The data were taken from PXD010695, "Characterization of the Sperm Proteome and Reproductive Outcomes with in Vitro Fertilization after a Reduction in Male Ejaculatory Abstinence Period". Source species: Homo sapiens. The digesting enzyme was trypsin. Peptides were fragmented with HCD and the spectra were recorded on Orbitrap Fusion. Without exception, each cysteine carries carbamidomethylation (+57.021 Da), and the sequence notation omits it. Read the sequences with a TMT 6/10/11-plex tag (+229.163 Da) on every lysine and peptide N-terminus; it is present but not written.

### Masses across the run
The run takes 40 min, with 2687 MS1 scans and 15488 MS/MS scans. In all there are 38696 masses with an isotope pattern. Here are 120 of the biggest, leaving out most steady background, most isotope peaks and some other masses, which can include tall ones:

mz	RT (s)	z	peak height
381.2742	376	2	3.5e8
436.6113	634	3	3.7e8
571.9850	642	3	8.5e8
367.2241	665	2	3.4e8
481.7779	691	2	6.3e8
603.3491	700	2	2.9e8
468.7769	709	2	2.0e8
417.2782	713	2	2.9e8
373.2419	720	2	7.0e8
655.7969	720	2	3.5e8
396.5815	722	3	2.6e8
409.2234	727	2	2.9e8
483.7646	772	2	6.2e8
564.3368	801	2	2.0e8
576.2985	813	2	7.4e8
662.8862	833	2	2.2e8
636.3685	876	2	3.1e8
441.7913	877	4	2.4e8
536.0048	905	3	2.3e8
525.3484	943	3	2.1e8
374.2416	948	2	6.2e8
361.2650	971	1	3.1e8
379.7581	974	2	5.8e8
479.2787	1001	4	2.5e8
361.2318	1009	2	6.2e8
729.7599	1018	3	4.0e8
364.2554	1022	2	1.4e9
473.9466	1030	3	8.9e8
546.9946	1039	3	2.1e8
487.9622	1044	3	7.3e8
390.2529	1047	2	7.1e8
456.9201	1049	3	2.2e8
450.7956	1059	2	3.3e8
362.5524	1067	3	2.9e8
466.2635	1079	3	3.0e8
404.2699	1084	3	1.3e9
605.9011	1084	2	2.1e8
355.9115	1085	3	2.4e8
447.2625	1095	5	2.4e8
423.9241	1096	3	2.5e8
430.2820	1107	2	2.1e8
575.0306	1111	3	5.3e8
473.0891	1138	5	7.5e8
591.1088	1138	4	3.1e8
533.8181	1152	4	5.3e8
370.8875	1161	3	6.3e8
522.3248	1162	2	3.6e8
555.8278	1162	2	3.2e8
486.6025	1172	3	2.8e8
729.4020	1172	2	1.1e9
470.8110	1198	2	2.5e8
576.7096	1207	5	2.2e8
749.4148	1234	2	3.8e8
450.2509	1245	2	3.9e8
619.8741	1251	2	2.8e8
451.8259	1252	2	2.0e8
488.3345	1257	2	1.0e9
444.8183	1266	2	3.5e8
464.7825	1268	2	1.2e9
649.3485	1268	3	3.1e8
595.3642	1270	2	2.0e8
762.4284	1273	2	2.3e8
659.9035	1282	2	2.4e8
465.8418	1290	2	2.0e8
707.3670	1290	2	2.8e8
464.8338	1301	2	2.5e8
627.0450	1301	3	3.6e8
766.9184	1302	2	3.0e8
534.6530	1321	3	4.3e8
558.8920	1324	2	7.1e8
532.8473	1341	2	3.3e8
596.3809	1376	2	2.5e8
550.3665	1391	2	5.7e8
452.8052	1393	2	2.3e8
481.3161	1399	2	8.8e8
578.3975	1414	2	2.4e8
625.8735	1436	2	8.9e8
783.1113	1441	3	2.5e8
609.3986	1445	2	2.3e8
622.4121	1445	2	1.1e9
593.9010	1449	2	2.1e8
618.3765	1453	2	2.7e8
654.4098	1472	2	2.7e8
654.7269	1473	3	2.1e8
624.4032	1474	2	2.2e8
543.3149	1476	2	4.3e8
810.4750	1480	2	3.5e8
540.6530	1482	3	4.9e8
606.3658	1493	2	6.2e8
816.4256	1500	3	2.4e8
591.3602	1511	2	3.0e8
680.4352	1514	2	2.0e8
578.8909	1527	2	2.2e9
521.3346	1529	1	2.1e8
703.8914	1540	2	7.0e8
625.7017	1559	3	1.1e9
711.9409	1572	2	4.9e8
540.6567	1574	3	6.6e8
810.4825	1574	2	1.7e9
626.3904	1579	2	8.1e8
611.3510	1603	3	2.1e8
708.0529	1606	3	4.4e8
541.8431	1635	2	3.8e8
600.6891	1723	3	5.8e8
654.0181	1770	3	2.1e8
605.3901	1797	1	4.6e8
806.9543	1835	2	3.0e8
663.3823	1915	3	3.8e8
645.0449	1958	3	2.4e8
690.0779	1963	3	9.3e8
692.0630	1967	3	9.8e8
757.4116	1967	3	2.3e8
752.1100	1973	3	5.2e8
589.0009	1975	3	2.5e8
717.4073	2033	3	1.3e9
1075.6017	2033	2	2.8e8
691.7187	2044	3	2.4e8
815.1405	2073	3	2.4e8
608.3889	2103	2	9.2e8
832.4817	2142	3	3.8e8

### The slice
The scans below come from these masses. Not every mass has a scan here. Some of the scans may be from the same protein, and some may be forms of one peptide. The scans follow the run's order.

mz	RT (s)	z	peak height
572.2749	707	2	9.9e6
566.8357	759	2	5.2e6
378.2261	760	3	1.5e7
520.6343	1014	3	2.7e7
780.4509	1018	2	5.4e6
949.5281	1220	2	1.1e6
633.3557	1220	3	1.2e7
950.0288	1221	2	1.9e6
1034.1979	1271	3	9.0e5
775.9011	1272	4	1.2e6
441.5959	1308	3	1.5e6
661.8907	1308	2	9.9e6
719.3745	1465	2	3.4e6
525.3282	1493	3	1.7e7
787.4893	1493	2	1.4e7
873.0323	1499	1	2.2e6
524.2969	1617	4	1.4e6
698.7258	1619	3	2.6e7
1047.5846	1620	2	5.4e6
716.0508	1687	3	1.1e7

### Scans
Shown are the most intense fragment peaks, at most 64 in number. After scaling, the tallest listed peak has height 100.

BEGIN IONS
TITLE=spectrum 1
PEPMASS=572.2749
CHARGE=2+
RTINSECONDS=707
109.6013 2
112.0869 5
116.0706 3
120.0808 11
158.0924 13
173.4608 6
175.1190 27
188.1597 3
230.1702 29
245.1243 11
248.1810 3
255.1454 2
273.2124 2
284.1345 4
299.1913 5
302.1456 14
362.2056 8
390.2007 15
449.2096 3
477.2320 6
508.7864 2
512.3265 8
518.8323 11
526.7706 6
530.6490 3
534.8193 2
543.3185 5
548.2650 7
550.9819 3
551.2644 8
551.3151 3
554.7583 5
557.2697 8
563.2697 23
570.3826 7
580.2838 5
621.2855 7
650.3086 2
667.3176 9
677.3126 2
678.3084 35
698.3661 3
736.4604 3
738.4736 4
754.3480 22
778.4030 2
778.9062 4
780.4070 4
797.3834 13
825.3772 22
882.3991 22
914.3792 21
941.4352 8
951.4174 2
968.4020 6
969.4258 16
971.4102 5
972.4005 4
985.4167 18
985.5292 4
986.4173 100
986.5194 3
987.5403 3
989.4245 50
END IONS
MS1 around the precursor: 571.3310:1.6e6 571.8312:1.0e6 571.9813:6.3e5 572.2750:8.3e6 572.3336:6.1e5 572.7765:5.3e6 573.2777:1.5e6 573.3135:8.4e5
Annotated peaks:
y1: 175.1190
y6: 580.2838
y7: 667.3176
y8: 754.3480
b1: 390.2007
b2: 477.2320
b4: 621.2855
b5: 678.3084
b6: 825.3772
b7: 882.3991
b8: 969.4258
y1-NH3: 158.0924
y2-NH3: 245.1243
y3-NH3: 302.1456
y4-NH3: 449.2096
b8-H2O: 951.4174
a1: 362.2056
a5: 650.3086
a6: 797.3834
a8: 941.4352
precursor-H2O++: 563.2697
imm R-NH3: 112.0869
imm F: 120.0808
cleaved tag: 230.1702
Call: CSSGGFGSR
Match confidence: 0.99
From: Keratin, type II cytoskeletal 4 (KRT4, P19013) (or a close relative), a common contaminant

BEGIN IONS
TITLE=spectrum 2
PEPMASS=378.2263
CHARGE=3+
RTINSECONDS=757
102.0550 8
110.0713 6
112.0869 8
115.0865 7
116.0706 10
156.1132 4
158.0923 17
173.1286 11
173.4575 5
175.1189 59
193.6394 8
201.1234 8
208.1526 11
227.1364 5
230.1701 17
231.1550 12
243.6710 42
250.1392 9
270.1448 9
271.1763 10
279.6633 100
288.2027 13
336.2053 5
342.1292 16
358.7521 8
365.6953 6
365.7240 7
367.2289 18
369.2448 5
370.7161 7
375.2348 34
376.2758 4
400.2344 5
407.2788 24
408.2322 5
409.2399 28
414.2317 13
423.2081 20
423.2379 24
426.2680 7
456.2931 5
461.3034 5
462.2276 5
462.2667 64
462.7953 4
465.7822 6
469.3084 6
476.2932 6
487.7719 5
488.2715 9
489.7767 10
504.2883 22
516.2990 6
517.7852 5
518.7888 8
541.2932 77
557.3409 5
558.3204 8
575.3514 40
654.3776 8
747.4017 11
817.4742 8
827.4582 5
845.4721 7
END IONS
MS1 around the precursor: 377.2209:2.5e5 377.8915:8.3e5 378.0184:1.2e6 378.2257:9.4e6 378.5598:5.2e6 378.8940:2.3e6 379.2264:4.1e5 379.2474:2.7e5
Annotated peaks:
y1: 175.1189
y2: 288.2027
y3: 375.2348
y4: 462.2667
y5: 575.3514
y7: 747.4017
b1++: 193.6394
b3: 558.3204
b3++: 279.6633
b4++: 336.2053
b6: 845.4721
b6++: 423.2379
y1-NH3: 158.0923
y2-NH3: 271.1763
y5-H2O: 557.3409
b2-NH3: 426.2680
b3-NH3: 541.2932
b4-NH3: 654.3776
b5-H2O++: 370.7161
b6-H2O: 827.4582
b6-H2O++: 414.2317
a6: 817.4742
LS-CO internal: 173.1286
LS internal: 201.1234
imm R-NH3: 112.0869
cleaved tag: 230.1701
Call: RGDLSSIR
Match confidence: 0.99
From: Fatty acid synthase (FASN, P49327)

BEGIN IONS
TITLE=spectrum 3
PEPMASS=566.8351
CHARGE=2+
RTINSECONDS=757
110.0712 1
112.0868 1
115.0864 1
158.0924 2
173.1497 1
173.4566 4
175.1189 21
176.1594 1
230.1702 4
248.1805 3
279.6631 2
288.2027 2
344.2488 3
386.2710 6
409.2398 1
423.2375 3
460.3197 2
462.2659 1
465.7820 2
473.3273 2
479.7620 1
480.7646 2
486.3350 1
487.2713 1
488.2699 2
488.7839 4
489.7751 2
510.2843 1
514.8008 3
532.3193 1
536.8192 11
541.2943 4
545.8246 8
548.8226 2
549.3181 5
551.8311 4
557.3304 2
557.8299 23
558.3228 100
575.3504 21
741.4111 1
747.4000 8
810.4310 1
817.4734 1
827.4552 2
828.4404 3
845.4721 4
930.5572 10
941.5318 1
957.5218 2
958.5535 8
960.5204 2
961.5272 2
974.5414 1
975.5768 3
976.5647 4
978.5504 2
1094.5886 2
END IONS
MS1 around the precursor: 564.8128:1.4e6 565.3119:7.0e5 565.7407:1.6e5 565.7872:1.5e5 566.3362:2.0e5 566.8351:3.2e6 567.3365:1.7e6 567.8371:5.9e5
The same neutral mass as scan 2, at another charge and at about the same time. Shared peaks include scan 2's b3, b6, b6++, y1, y2, y4, y5 and y7.
Annotated peaks:
y1: 175.1189
y2: 288.2027
y4: 462.2659
y5: 575.3504
y7: 747.4000
b1: 386.2710
b3: 558.3228
b6: 845.4721
b6++: 423.2375
b7: 958.5535
y1-NH3: 158.0924
y5-NH3++: 279.6631
b3-NH3: 541.2943
b5-NH3: 741.4111
b6-H2O: 827.4552
b6-NH3: 828.4404
b7-NH3: 941.5318
a6: 817.4734
a7: 930.5572
precursor-H2O++: 557.8299
imm R-NH3: 112.0868
cleaved tag: 230.1702
Call: RGDLSSIR
Match confidence: 0.98
From: Fatty acid synthase (FASN, P49327)

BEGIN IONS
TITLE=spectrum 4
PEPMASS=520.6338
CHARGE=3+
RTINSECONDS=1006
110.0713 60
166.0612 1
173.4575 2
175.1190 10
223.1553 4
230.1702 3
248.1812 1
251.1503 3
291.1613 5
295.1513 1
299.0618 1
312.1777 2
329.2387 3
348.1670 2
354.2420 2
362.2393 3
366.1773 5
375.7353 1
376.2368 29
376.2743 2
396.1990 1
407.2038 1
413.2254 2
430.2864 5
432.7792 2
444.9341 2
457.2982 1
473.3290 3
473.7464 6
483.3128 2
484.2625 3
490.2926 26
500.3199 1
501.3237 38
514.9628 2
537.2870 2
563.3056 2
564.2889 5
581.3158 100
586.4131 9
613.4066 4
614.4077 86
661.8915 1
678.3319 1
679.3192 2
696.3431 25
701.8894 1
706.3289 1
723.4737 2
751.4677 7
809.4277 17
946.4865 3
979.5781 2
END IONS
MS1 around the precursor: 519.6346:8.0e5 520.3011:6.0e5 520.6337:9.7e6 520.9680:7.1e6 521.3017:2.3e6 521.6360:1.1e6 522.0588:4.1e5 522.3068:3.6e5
Annotated peaks:
y1: 175.1190
y2: 312.1777
y3: 413.2254
y4: 484.2625
y5: 581.3158
y5++: 291.1613
y6: 696.3431
y7: 809.4277
y8: 946.4865
y8++: 473.7464
b1: 329.2387
b2: 430.2864
b3: 501.3237
b4: 614.4077
b5: 751.4677
b5++: 376.2368
b6++: 432.7792
b7: 979.5781
b7++: 490.2926
y2-NH3: 295.1513
y3-NH3: 396.1990
y5-H2O: 563.3056
y5-NH3: 564.2889
y6-H2O: 678.3319
y6-NH3: 679.3192
b3-H2O: 483.3128
a3: 473.3290
a4: 586.4131
a5: 723.4737
precursor-NH3+++: 514.9628
IH-CO internal: 223.1553
IH internal: 251.1503
HID internal: 366.1773
PATH internal: 407.2038
imm H: 110.0713
cleaved tag: 230.1702
Call: VTAIHIDPATHR
Match confidence: 0.99
From: Fatty acid synthase (FASN, P49327)

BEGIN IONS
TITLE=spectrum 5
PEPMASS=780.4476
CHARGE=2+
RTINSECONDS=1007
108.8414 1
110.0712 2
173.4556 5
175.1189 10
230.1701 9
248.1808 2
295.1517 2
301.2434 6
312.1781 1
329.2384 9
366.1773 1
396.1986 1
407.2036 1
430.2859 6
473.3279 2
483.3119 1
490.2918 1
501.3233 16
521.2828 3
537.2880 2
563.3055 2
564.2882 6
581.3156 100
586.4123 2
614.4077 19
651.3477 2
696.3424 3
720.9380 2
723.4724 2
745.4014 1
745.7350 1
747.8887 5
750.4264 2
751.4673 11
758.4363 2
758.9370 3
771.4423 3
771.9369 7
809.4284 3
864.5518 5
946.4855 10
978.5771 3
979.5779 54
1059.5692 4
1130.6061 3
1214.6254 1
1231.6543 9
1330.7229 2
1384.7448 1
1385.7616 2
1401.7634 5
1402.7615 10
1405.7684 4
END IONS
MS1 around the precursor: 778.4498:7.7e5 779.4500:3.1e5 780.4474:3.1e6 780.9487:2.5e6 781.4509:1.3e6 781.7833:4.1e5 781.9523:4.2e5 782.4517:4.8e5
Same neutral mass as scan 4, in a different charge state and at about the same time. The peaks in common include scan 4's b7, b7++, y1, y2, y5, y6, y7 and y8.
Annotated peaks:
y1: 175.1189
y2: 312.1781
y5: 581.3156
y6: 696.3424
y7: 809.4284
y8: 946.4855
y9: 1059.5692
y10: 1130.6061
y11: 1231.6543
b1: 329.2384
b2: 430.2859
b3: 501.3233
b4: 614.4077
b5: 751.4673
b6: 864.5518
b7: 979.5779
b7++: 490.2918
b11: 1385.7616
y2-NH3: 295.1517
y3-NH3: 396.1986
y5-H2O: 563.3055
y5-NH3: 564.2882
y9-H2O++: 521.2828
y11-NH3: 1214.6254
b3-H2O: 483.3119
a1: 301.2434
a3: 473.3279
a4: 586.4123
a5: 723.4724
precursor-H2O++: 771.4423
precursor-NH3++: 771.9369
HID internal: 366.1773
PATH internal: 407.2036
imm H: 110.0712
cleaved tag: 230.1701
Call: VTAIHIDPATHR
Match confidence: 0.99
From: Fatty acid synthase (FASN, P49327)

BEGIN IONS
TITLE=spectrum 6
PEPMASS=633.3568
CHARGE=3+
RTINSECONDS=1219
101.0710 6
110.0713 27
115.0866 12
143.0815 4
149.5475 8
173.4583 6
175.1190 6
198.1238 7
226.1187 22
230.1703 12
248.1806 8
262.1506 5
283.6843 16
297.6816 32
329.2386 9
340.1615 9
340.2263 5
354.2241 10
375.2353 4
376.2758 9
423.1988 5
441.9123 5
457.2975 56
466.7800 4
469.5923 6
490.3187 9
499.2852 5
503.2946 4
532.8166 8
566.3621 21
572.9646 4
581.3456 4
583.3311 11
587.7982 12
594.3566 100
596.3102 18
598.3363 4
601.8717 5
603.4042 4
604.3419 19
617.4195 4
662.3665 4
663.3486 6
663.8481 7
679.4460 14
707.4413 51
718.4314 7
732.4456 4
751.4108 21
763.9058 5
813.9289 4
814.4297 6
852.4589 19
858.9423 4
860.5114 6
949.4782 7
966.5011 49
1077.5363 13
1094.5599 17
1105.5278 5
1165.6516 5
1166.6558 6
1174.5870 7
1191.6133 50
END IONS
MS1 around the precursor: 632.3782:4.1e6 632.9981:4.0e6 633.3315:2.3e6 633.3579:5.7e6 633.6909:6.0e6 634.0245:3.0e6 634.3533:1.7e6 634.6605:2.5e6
Annotated peaks:
y1: 175.1190
y2: 262.1506
y3: 375.2353
y4: 503.2946
y5: 604.3419
y6: 751.4108
y7: 852.4589
y8: 966.5011
y9: 1094.5599
y10: 1191.6133
y10++: 596.3102
b1: 329.2386
b2: 457.2975
b3: 594.3566
b3++: 297.6816
b4: 707.4413
b4++: 354.2241
b6++: 466.7800
y8-NH3: 949.4782
y9-NH3: 1077.5363
y10-NH3: 1174.5870
y10-NH3++: 587.7982
a3: 566.3621
a4: 679.4460
PQ-CO internal: 198.1238
PQ internal: 226.1187
PQN internal: 340.1615
imm Q: 101.0710
imm H: 110.0713
cleaved tag: 230.1703
Call: VQHLPQNTFTQISR
Match confidence: 0.99
From: Fibrous sheath-interacting protein 2 (FSIP2, Q5CZC0)

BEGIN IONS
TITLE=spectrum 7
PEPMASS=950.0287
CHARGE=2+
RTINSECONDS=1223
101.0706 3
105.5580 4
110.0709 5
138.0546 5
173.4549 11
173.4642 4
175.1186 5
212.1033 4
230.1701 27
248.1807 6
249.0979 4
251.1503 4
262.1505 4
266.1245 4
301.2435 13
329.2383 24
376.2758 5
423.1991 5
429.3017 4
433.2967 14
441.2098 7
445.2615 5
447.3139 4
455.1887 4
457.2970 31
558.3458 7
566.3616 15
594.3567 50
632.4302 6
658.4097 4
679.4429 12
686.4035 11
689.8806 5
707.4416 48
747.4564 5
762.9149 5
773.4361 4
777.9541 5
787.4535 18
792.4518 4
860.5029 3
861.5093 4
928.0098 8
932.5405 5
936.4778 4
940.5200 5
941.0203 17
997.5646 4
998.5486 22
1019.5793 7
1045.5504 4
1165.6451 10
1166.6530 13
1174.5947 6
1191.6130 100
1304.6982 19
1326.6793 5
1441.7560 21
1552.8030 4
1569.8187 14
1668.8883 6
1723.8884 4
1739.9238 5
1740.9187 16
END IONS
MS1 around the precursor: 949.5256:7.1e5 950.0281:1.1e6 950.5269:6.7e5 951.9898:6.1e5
Annotated peaks:
y1: 175.1186
y2: 262.1505
y10: 1191.6130
y11: 1304.6982
y12: 1441.7560
y13: 1569.8187
b1: 329.2383
b2: 457.2970
b3: 594.3567
b4: 707.4416
y10-NH3: 1174.5947
y13-NH3: 1552.8030
a1: 301.2435
a2: 429.3017
a3: 566.3616
a4: 679.4429
precursor-H2O++: 940.5200
precursor-NH3++: 941.0203
HL internal: 251.1503
QH internal: 266.1245
PQNT internal: 441.2098
imm Q: 101.0706
imm H: 110.0709
cleaved tag: 230.1701
Call: VQHLPQNTFTQISR isolated at M+1
Match confidence: 0.99
From: Fibrous sheath-interacting protein 2 (FSIP2, Q5CZC0)

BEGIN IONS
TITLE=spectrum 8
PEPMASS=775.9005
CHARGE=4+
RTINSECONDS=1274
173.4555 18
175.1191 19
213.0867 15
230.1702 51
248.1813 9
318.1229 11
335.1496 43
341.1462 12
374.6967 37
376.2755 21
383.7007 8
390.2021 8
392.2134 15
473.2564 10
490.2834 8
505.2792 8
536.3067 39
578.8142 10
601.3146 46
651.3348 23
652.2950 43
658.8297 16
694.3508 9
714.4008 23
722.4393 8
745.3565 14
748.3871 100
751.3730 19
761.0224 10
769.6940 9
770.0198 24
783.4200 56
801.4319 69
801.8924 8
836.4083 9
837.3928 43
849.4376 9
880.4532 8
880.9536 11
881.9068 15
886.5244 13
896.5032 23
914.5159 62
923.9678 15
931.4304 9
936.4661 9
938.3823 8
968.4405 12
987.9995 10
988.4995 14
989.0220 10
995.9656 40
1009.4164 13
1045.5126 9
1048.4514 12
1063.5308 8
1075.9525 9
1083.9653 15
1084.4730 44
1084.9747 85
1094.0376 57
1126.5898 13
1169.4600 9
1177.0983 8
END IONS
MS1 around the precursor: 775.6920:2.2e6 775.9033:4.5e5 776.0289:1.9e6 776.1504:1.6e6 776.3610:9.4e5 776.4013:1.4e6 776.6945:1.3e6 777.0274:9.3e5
Annotated peaks:
y1: 376.2755
y2: 536.3067
y3: 651.3348
y4: 748.3871
y4++: 374.6967
y5: 849.4376
y6: 936.4661
y11++: 880.4532
y12++: 923.9678
y13++: 987.9995
y14++: 1045.5126
y15++: 1094.0376
b2: 473.2564
b3: 601.3146
b4: 714.4008
b5: 801.4319
b6: 914.5159
b8: 1126.5898
b13++: 989.0220
b17++: 1177.0983
b5-H2O: 783.4200
b6-H2O: 896.5032
a6: 886.5244
PD internal: 213.0867
PDQ internal: 341.1462
cleaved tag: 230.1702
y11++ M+1: 880.9536
y13++ M+1: 988.4995
Call: ENQLSLPDQSYKDTSSTPDCK
Match confidence: 0.99
From: Fibrous sheath-interacting protein 2 (FSIP2, Q5CZC0)

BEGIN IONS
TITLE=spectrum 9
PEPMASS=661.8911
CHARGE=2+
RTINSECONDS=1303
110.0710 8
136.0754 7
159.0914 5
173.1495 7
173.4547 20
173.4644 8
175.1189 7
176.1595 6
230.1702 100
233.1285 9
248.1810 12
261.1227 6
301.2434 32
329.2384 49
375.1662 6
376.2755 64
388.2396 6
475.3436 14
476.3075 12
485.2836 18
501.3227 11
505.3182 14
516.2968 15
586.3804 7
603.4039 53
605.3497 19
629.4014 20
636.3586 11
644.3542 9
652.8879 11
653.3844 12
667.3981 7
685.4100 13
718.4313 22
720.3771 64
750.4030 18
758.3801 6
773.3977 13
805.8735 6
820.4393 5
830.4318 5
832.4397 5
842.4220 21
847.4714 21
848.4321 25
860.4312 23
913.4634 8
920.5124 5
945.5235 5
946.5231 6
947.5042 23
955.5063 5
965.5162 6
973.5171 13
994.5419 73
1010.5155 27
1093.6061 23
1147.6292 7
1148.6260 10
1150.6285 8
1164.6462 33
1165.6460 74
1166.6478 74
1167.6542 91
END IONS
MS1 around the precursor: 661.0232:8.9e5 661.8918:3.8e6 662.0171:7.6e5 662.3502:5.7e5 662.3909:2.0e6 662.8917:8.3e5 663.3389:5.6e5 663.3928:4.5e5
Annotated peaks:
y1: 376.2755
y2: 475.3436
y3: 603.4039
y4: 718.4313
y5: 847.4714
y6: 994.5419
b1: 329.2384
b2: 476.3075
b3: 605.3497
b4: 720.3771
b5: 848.4321
b6: 947.5042
y3-NH3: 586.3804
b5-H2O: 830.4318
a1: 301.2434
a5: 820.4393
precursor-H2O++: 652.8879
cleaved tag: 230.1702
precursor-H2O++ M+1: 653.3844
Call: VFEDQVK
Match confidence: 0.99
From: Fibrous sheath-interacting protein 2 (FSIP2, Q5CZC0)

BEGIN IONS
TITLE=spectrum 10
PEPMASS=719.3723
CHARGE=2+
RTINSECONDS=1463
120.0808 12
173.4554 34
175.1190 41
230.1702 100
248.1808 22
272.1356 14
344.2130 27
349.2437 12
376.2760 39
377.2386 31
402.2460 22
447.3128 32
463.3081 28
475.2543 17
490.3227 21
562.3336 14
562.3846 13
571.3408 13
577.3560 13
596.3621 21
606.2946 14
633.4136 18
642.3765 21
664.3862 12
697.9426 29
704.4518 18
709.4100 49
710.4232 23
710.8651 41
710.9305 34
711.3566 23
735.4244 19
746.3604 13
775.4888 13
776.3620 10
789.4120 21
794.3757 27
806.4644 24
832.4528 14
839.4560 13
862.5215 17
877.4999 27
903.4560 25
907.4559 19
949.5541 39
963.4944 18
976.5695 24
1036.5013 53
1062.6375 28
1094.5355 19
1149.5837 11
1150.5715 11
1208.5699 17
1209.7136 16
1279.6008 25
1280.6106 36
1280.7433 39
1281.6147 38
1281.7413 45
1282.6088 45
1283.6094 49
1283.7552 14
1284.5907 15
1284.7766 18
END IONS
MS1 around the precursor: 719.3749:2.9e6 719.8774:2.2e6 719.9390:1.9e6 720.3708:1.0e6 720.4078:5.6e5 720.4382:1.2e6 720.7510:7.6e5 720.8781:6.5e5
Annotated peaks:
y1: 175.1190
y3: 402.2460
y7: 832.4528
y8: 963.4944
y9: 1094.5355
b1: 344.2130
b2: 475.2543
b3: 606.2946
b5: 794.3757
b6: 907.4559
b7: 1036.5013
b8: 1149.5837
y2-NH3: 272.1356
b5-H2O: 776.3620
precursor-NH3++: 710.8651
cleaved tag: 230.1702
Call: NMMSTLEINR
Match confidence: 0.99
From: Fibrous sheath-interacting protein 2 (FSIP2, Q5CZC0)
Probable co-eluting peptide: FLSSAAAVSK (2+), giving y1 376.2760, y2 463.3081, b2 490.3227, b3 577.3560, y4 633.4136, b4 664.3862, y5 704.4518, b5 735.4244, y6 775.4888, b6 806.4644, y7 862.5215, b7 877.4999, y8 949.5541, b8 976.5695, y9 1062.6375

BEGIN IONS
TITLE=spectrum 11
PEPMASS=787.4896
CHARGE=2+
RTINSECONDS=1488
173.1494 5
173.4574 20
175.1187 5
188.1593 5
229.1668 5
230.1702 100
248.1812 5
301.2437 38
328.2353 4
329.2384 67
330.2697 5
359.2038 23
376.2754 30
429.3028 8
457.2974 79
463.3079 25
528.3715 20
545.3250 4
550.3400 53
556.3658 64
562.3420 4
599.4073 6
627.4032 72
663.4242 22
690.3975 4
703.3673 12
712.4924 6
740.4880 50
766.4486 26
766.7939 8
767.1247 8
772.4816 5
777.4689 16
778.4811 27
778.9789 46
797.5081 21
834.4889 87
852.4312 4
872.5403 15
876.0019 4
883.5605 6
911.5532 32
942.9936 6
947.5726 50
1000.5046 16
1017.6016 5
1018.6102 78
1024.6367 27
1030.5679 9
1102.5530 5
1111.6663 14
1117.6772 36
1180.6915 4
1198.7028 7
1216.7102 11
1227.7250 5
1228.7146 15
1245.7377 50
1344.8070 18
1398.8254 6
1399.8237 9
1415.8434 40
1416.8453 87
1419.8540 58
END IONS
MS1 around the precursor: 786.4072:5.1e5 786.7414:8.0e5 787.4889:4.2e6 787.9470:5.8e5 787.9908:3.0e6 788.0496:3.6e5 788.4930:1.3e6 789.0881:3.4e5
Annotated peaks:
y1: 376.2754
y2: 463.3079
y3: 550.3400
y4: 663.4242
y5: 777.4689
y6: 834.4889
y7: 947.5726
y8: 1018.6102
y9: 1117.6772
y10: 1245.7377
b1: 329.2384
b2: 457.2974
b3: 556.3658
b4: 627.4032
b5: 740.4880
b6: 797.5081
b7: 911.5532
b8: 1024.6367
b9: 1111.6663
b10: 1198.7028
y10-H2O: 1227.7250
y10-NH3: 1228.7146
b10-H2O: 1180.6915
a1: 301.2437
a2: 429.3028
a3: 528.3715
a4: 599.4073
a5: 712.4924
a7: 883.5605
precursor-H2O++: 778.4811
precursor-NH3++: 778.9789
cleaved tag: 230.1702
Call: VQVALGNISSK
Match confidence: 0.99
From: Dynactin subunit 3 (DCTN3, O75935)

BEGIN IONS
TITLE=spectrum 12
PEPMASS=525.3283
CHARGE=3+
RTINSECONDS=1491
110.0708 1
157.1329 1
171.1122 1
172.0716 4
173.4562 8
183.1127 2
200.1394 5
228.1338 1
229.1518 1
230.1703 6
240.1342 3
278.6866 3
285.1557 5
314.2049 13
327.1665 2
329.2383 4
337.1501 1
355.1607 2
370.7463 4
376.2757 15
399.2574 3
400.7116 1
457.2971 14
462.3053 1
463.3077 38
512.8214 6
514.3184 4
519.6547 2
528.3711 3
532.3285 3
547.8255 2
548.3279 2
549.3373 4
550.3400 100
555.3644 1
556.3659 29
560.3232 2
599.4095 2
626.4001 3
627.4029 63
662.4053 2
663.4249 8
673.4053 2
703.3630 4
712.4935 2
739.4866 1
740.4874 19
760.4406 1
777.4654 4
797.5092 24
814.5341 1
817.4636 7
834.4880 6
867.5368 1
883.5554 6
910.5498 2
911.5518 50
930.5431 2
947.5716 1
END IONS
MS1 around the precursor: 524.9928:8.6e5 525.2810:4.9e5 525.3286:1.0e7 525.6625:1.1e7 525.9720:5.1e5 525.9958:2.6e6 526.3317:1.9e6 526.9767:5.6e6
The same neutral mass as scan 11, at another charge and at about the same time. The peaks in common include that scan's b7, y1, y2, y3, y4, y5, y6 and y7.
Annotated peaks:
y1: 376.2757
y2: 463.3077
y3: 550.3400
y4: 663.4249
y5: 777.4654
y6: 834.4880
y7: 947.5716
b1: 329.2383
b2: 457.2971
b3: 556.3659
b4: 627.4029
b5: 740.4874
b6: 797.5092
b7: 911.5518
y3-H2O: 532.3285
y5-NH3: 760.4406
y6-NH3: 817.4636
y7-NH3: 930.5431
a3: 528.3711
a4: 599.4095
a5: 712.4935
a7: 883.5554
precursor-NH3+++: 519.6547
VA internal: 171.1122
GN internal: 172.0716
QV-CO internal: 200.1394
QV internal: 228.1338
LGN internal: 285.1557
cleaved tag: 230.1703
Call: VQVALGNISSK
Match confidence: 0.99
From: Dynactin subunit 3 (DCTN3, O75935)

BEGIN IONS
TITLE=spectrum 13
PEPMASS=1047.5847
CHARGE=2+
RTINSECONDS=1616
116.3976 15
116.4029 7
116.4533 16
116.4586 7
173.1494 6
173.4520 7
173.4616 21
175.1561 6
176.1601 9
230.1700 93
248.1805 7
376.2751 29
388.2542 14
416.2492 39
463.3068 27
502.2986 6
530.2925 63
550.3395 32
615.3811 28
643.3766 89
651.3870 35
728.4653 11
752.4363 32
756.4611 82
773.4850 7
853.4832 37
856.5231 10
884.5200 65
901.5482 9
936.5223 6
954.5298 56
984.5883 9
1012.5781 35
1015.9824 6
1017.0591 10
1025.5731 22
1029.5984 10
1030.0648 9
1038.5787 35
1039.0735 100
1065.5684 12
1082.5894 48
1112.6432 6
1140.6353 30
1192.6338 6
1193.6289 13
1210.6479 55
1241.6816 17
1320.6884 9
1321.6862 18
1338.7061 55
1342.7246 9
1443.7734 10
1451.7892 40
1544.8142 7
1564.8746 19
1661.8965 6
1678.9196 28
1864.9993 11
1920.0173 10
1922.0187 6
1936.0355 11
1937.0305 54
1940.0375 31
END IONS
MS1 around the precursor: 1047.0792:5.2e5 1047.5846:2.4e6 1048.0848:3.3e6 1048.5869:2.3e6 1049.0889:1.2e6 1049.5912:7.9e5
Annotated peaks:
y1: 376.2751
y2: 463.3068
y3: 550.3395
y4: 651.3870
y5: 752.4363
y6: 853.4832
y7: 954.5298
y8: 1082.5894
y9: 1210.6479
y10: 1338.7061
y11: 1451.7892
y12: 1564.8746
y13: 1678.9196
b1: 416.2492
b2: 530.2925
b3: 643.3766
b4: 756.4611
b5: 884.5200
b6: 1012.5781
b7: 1140.6353
b8: 1241.6816
b9: 1342.7246
b10: 1443.7734
b11: 1544.8142
y7-H2O: 936.5223
y8-NH3: 1065.5684
y9-H2O: 1192.6338
y9-NH3: 1193.6289
y10-H2O: 1320.6884
y10-NH3: 1321.6862
y13-NH3: 1661.8965
a1: 388.2542
a2: 502.2986
a3: 615.3811
a4: 728.4653
a5: 856.5231
a6: 984.5883
a7: 1112.6432
precursor-H2O++: 1038.5787
precursor-NH3++: 1039.0735
cleaved tag: 230.1700
Call: WNLLQQQTTTTSSK
Match confidence: 0.99
From: Keratin, type II cytoskeletal 4 (KRT4, P19013) (or a close relative), a common contaminant

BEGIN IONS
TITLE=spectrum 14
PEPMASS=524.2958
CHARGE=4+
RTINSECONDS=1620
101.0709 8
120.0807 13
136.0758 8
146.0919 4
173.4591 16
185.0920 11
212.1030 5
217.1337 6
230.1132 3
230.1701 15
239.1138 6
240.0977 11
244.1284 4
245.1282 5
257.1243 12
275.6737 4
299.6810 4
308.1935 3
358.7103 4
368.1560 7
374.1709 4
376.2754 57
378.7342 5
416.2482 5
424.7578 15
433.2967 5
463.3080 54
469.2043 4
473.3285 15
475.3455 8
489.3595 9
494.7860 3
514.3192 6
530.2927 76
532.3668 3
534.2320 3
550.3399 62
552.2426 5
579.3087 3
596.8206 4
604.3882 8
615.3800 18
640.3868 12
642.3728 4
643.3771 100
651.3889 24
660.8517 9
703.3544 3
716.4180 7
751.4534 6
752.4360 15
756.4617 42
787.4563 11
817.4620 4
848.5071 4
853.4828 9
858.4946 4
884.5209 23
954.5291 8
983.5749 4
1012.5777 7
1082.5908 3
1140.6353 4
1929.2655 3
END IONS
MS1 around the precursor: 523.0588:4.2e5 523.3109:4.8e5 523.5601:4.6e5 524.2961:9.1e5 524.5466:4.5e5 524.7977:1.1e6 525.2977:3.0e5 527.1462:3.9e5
Same neutral mass as scan 13, in a different charge state and at about the same time. The peaks in common include scan 13's y1, y2, y3, y4, y5, y6, y7 and y8.
Annotated peaks:
y1: 376.2754
y2: 463.3080
y3: 550.3399
y3++: 275.6737
y4: 651.3889
y5: 752.4360
y6: 853.4828
y7: 954.5291
y8: 1082.5908
b1: 416.2482
b2: 530.2927
b3: 643.3771
b4: 756.4617
b5: 884.5209
b6: 1012.5777
b7: 1140.6353
y9-H2O++: 596.8206
y10-H2O++: 660.8517
a3: 615.3800
QT-H2O internal: 212.1030
QT internal: 230.1132
QQ internal: 257.1243
imm Q: 101.0709
cleaved tag: 230.1701
Call: WNLLQQQTTTTSSK
Match confidence: 0.99
From: Keratin, type II cytoskeletal 4 (KRT4, P19013) (or a close relative), a common contaminant

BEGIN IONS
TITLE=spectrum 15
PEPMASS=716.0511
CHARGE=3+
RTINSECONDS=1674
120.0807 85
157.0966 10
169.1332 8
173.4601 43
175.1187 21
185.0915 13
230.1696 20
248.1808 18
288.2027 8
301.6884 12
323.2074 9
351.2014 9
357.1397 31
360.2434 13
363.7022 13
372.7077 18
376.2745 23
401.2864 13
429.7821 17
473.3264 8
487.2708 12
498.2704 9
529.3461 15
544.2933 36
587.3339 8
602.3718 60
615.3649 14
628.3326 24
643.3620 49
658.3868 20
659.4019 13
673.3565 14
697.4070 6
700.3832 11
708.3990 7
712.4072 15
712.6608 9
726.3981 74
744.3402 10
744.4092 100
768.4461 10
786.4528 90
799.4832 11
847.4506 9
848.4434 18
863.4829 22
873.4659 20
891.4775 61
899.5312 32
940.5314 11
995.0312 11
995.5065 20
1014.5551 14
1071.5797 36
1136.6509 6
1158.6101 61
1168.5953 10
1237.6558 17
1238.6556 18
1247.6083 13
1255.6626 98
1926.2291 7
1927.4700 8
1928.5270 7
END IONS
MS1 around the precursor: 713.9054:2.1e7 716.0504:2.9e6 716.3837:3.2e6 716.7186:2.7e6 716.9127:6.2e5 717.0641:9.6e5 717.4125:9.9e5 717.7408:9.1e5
Annotated peaks:
y1: 175.1187
y2: 288.2027
y3: 401.2864
y4: 529.3461
y5: 658.3868
y6: 786.4528
y7: 899.5312
y8: 1014.5551
y9: 1071.5797
y10: 1158.6101
y11: 1255.6626
y11++: 628.3326
b2: 487.2708
b3: 544.2933
b4: 643.3620
b5: 744.4092
b6: 891.4775
b10: 1247.6083
y11-H2O: 1237.6558
b5-H2O: 726.3981
b6-H2O: 873.4659
a4: 615.3649
a6: 863.4829
GV internal: 157.0966
PS internal: 185.0915
PSGD internal: 357.1397
imm F: 120.0807
cleaved tag: 230.1696
y11-H2O M+1: 1238.6556
Call: EQGVTFPSGDIQEQLIR
Match confidence: 0.99
From: Fatty acid synthase (FASN, P49327)

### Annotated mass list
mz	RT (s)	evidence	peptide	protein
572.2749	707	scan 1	CSSGGFGSR	KRT4 (or a close relative), a contaminant
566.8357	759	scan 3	RGDLSSIR	FASN
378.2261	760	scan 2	RGDLSSIR	FASN
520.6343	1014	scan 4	VTAIHIDPATHR	FASN
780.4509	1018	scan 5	VTAIHIDPATHR	FASN
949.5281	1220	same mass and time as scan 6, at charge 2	VQHLPQNTFTQISR	FSIP2
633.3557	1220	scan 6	VQHLPQNTFTQISR	FSIP2
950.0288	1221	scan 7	VQHLPQNTFTQISR isolated at M+1	FSIP2
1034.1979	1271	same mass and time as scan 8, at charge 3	ENQLSLPDQSYKDTSSTPDCK	FSIP2
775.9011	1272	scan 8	ENQLSLPDQSYKDTSSTPDCK	FSIP2
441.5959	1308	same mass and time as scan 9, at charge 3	VFEDQVK	FSIP2
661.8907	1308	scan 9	VFEDQVK	FSIP2
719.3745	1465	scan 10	NMMSTLEINR	FSIP2
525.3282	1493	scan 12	VQVALGNISSK	DCTN3
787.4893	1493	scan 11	VQVALGNISSK	DCTN3
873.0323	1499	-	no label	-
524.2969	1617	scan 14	WNLLQQQTTTTSSK	KRT4 (or a close relative), a contaminant
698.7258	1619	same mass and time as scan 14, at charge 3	WNLLQQQTTTTSSK	KRT4 (or a close relative), a contaminant
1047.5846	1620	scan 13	WNLLQQQTTTTSSK	KRT4 (or a close relative), a contaminant
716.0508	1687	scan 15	EQGVTFPSGDIQEQLIR	FASN

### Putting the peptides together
- Scans 1, 13 and 14: 2 peptides of Keratin, type II cytoskeletal 4 (KRT4, P19013), a common contaminant. These scans cover residues 42-50 and 169-182 of its 520 residues.
- Scans 2, 3, 4, 5 and 15: 3 peptides of Fatty acid synthase (FASN, P49327). These scans cover residues 258-274, 1052-1063 and 1538-1545 of its 2511 residues.
- Scans 6, 7, 8, 9 and 10: 4 peptides of Fibrous sheath-interacting protein 2 (FSIP2, Q5CZC0). These scans cover residues 5419-5432, 5436-5466 and 6682-6688 of its 6907 residues.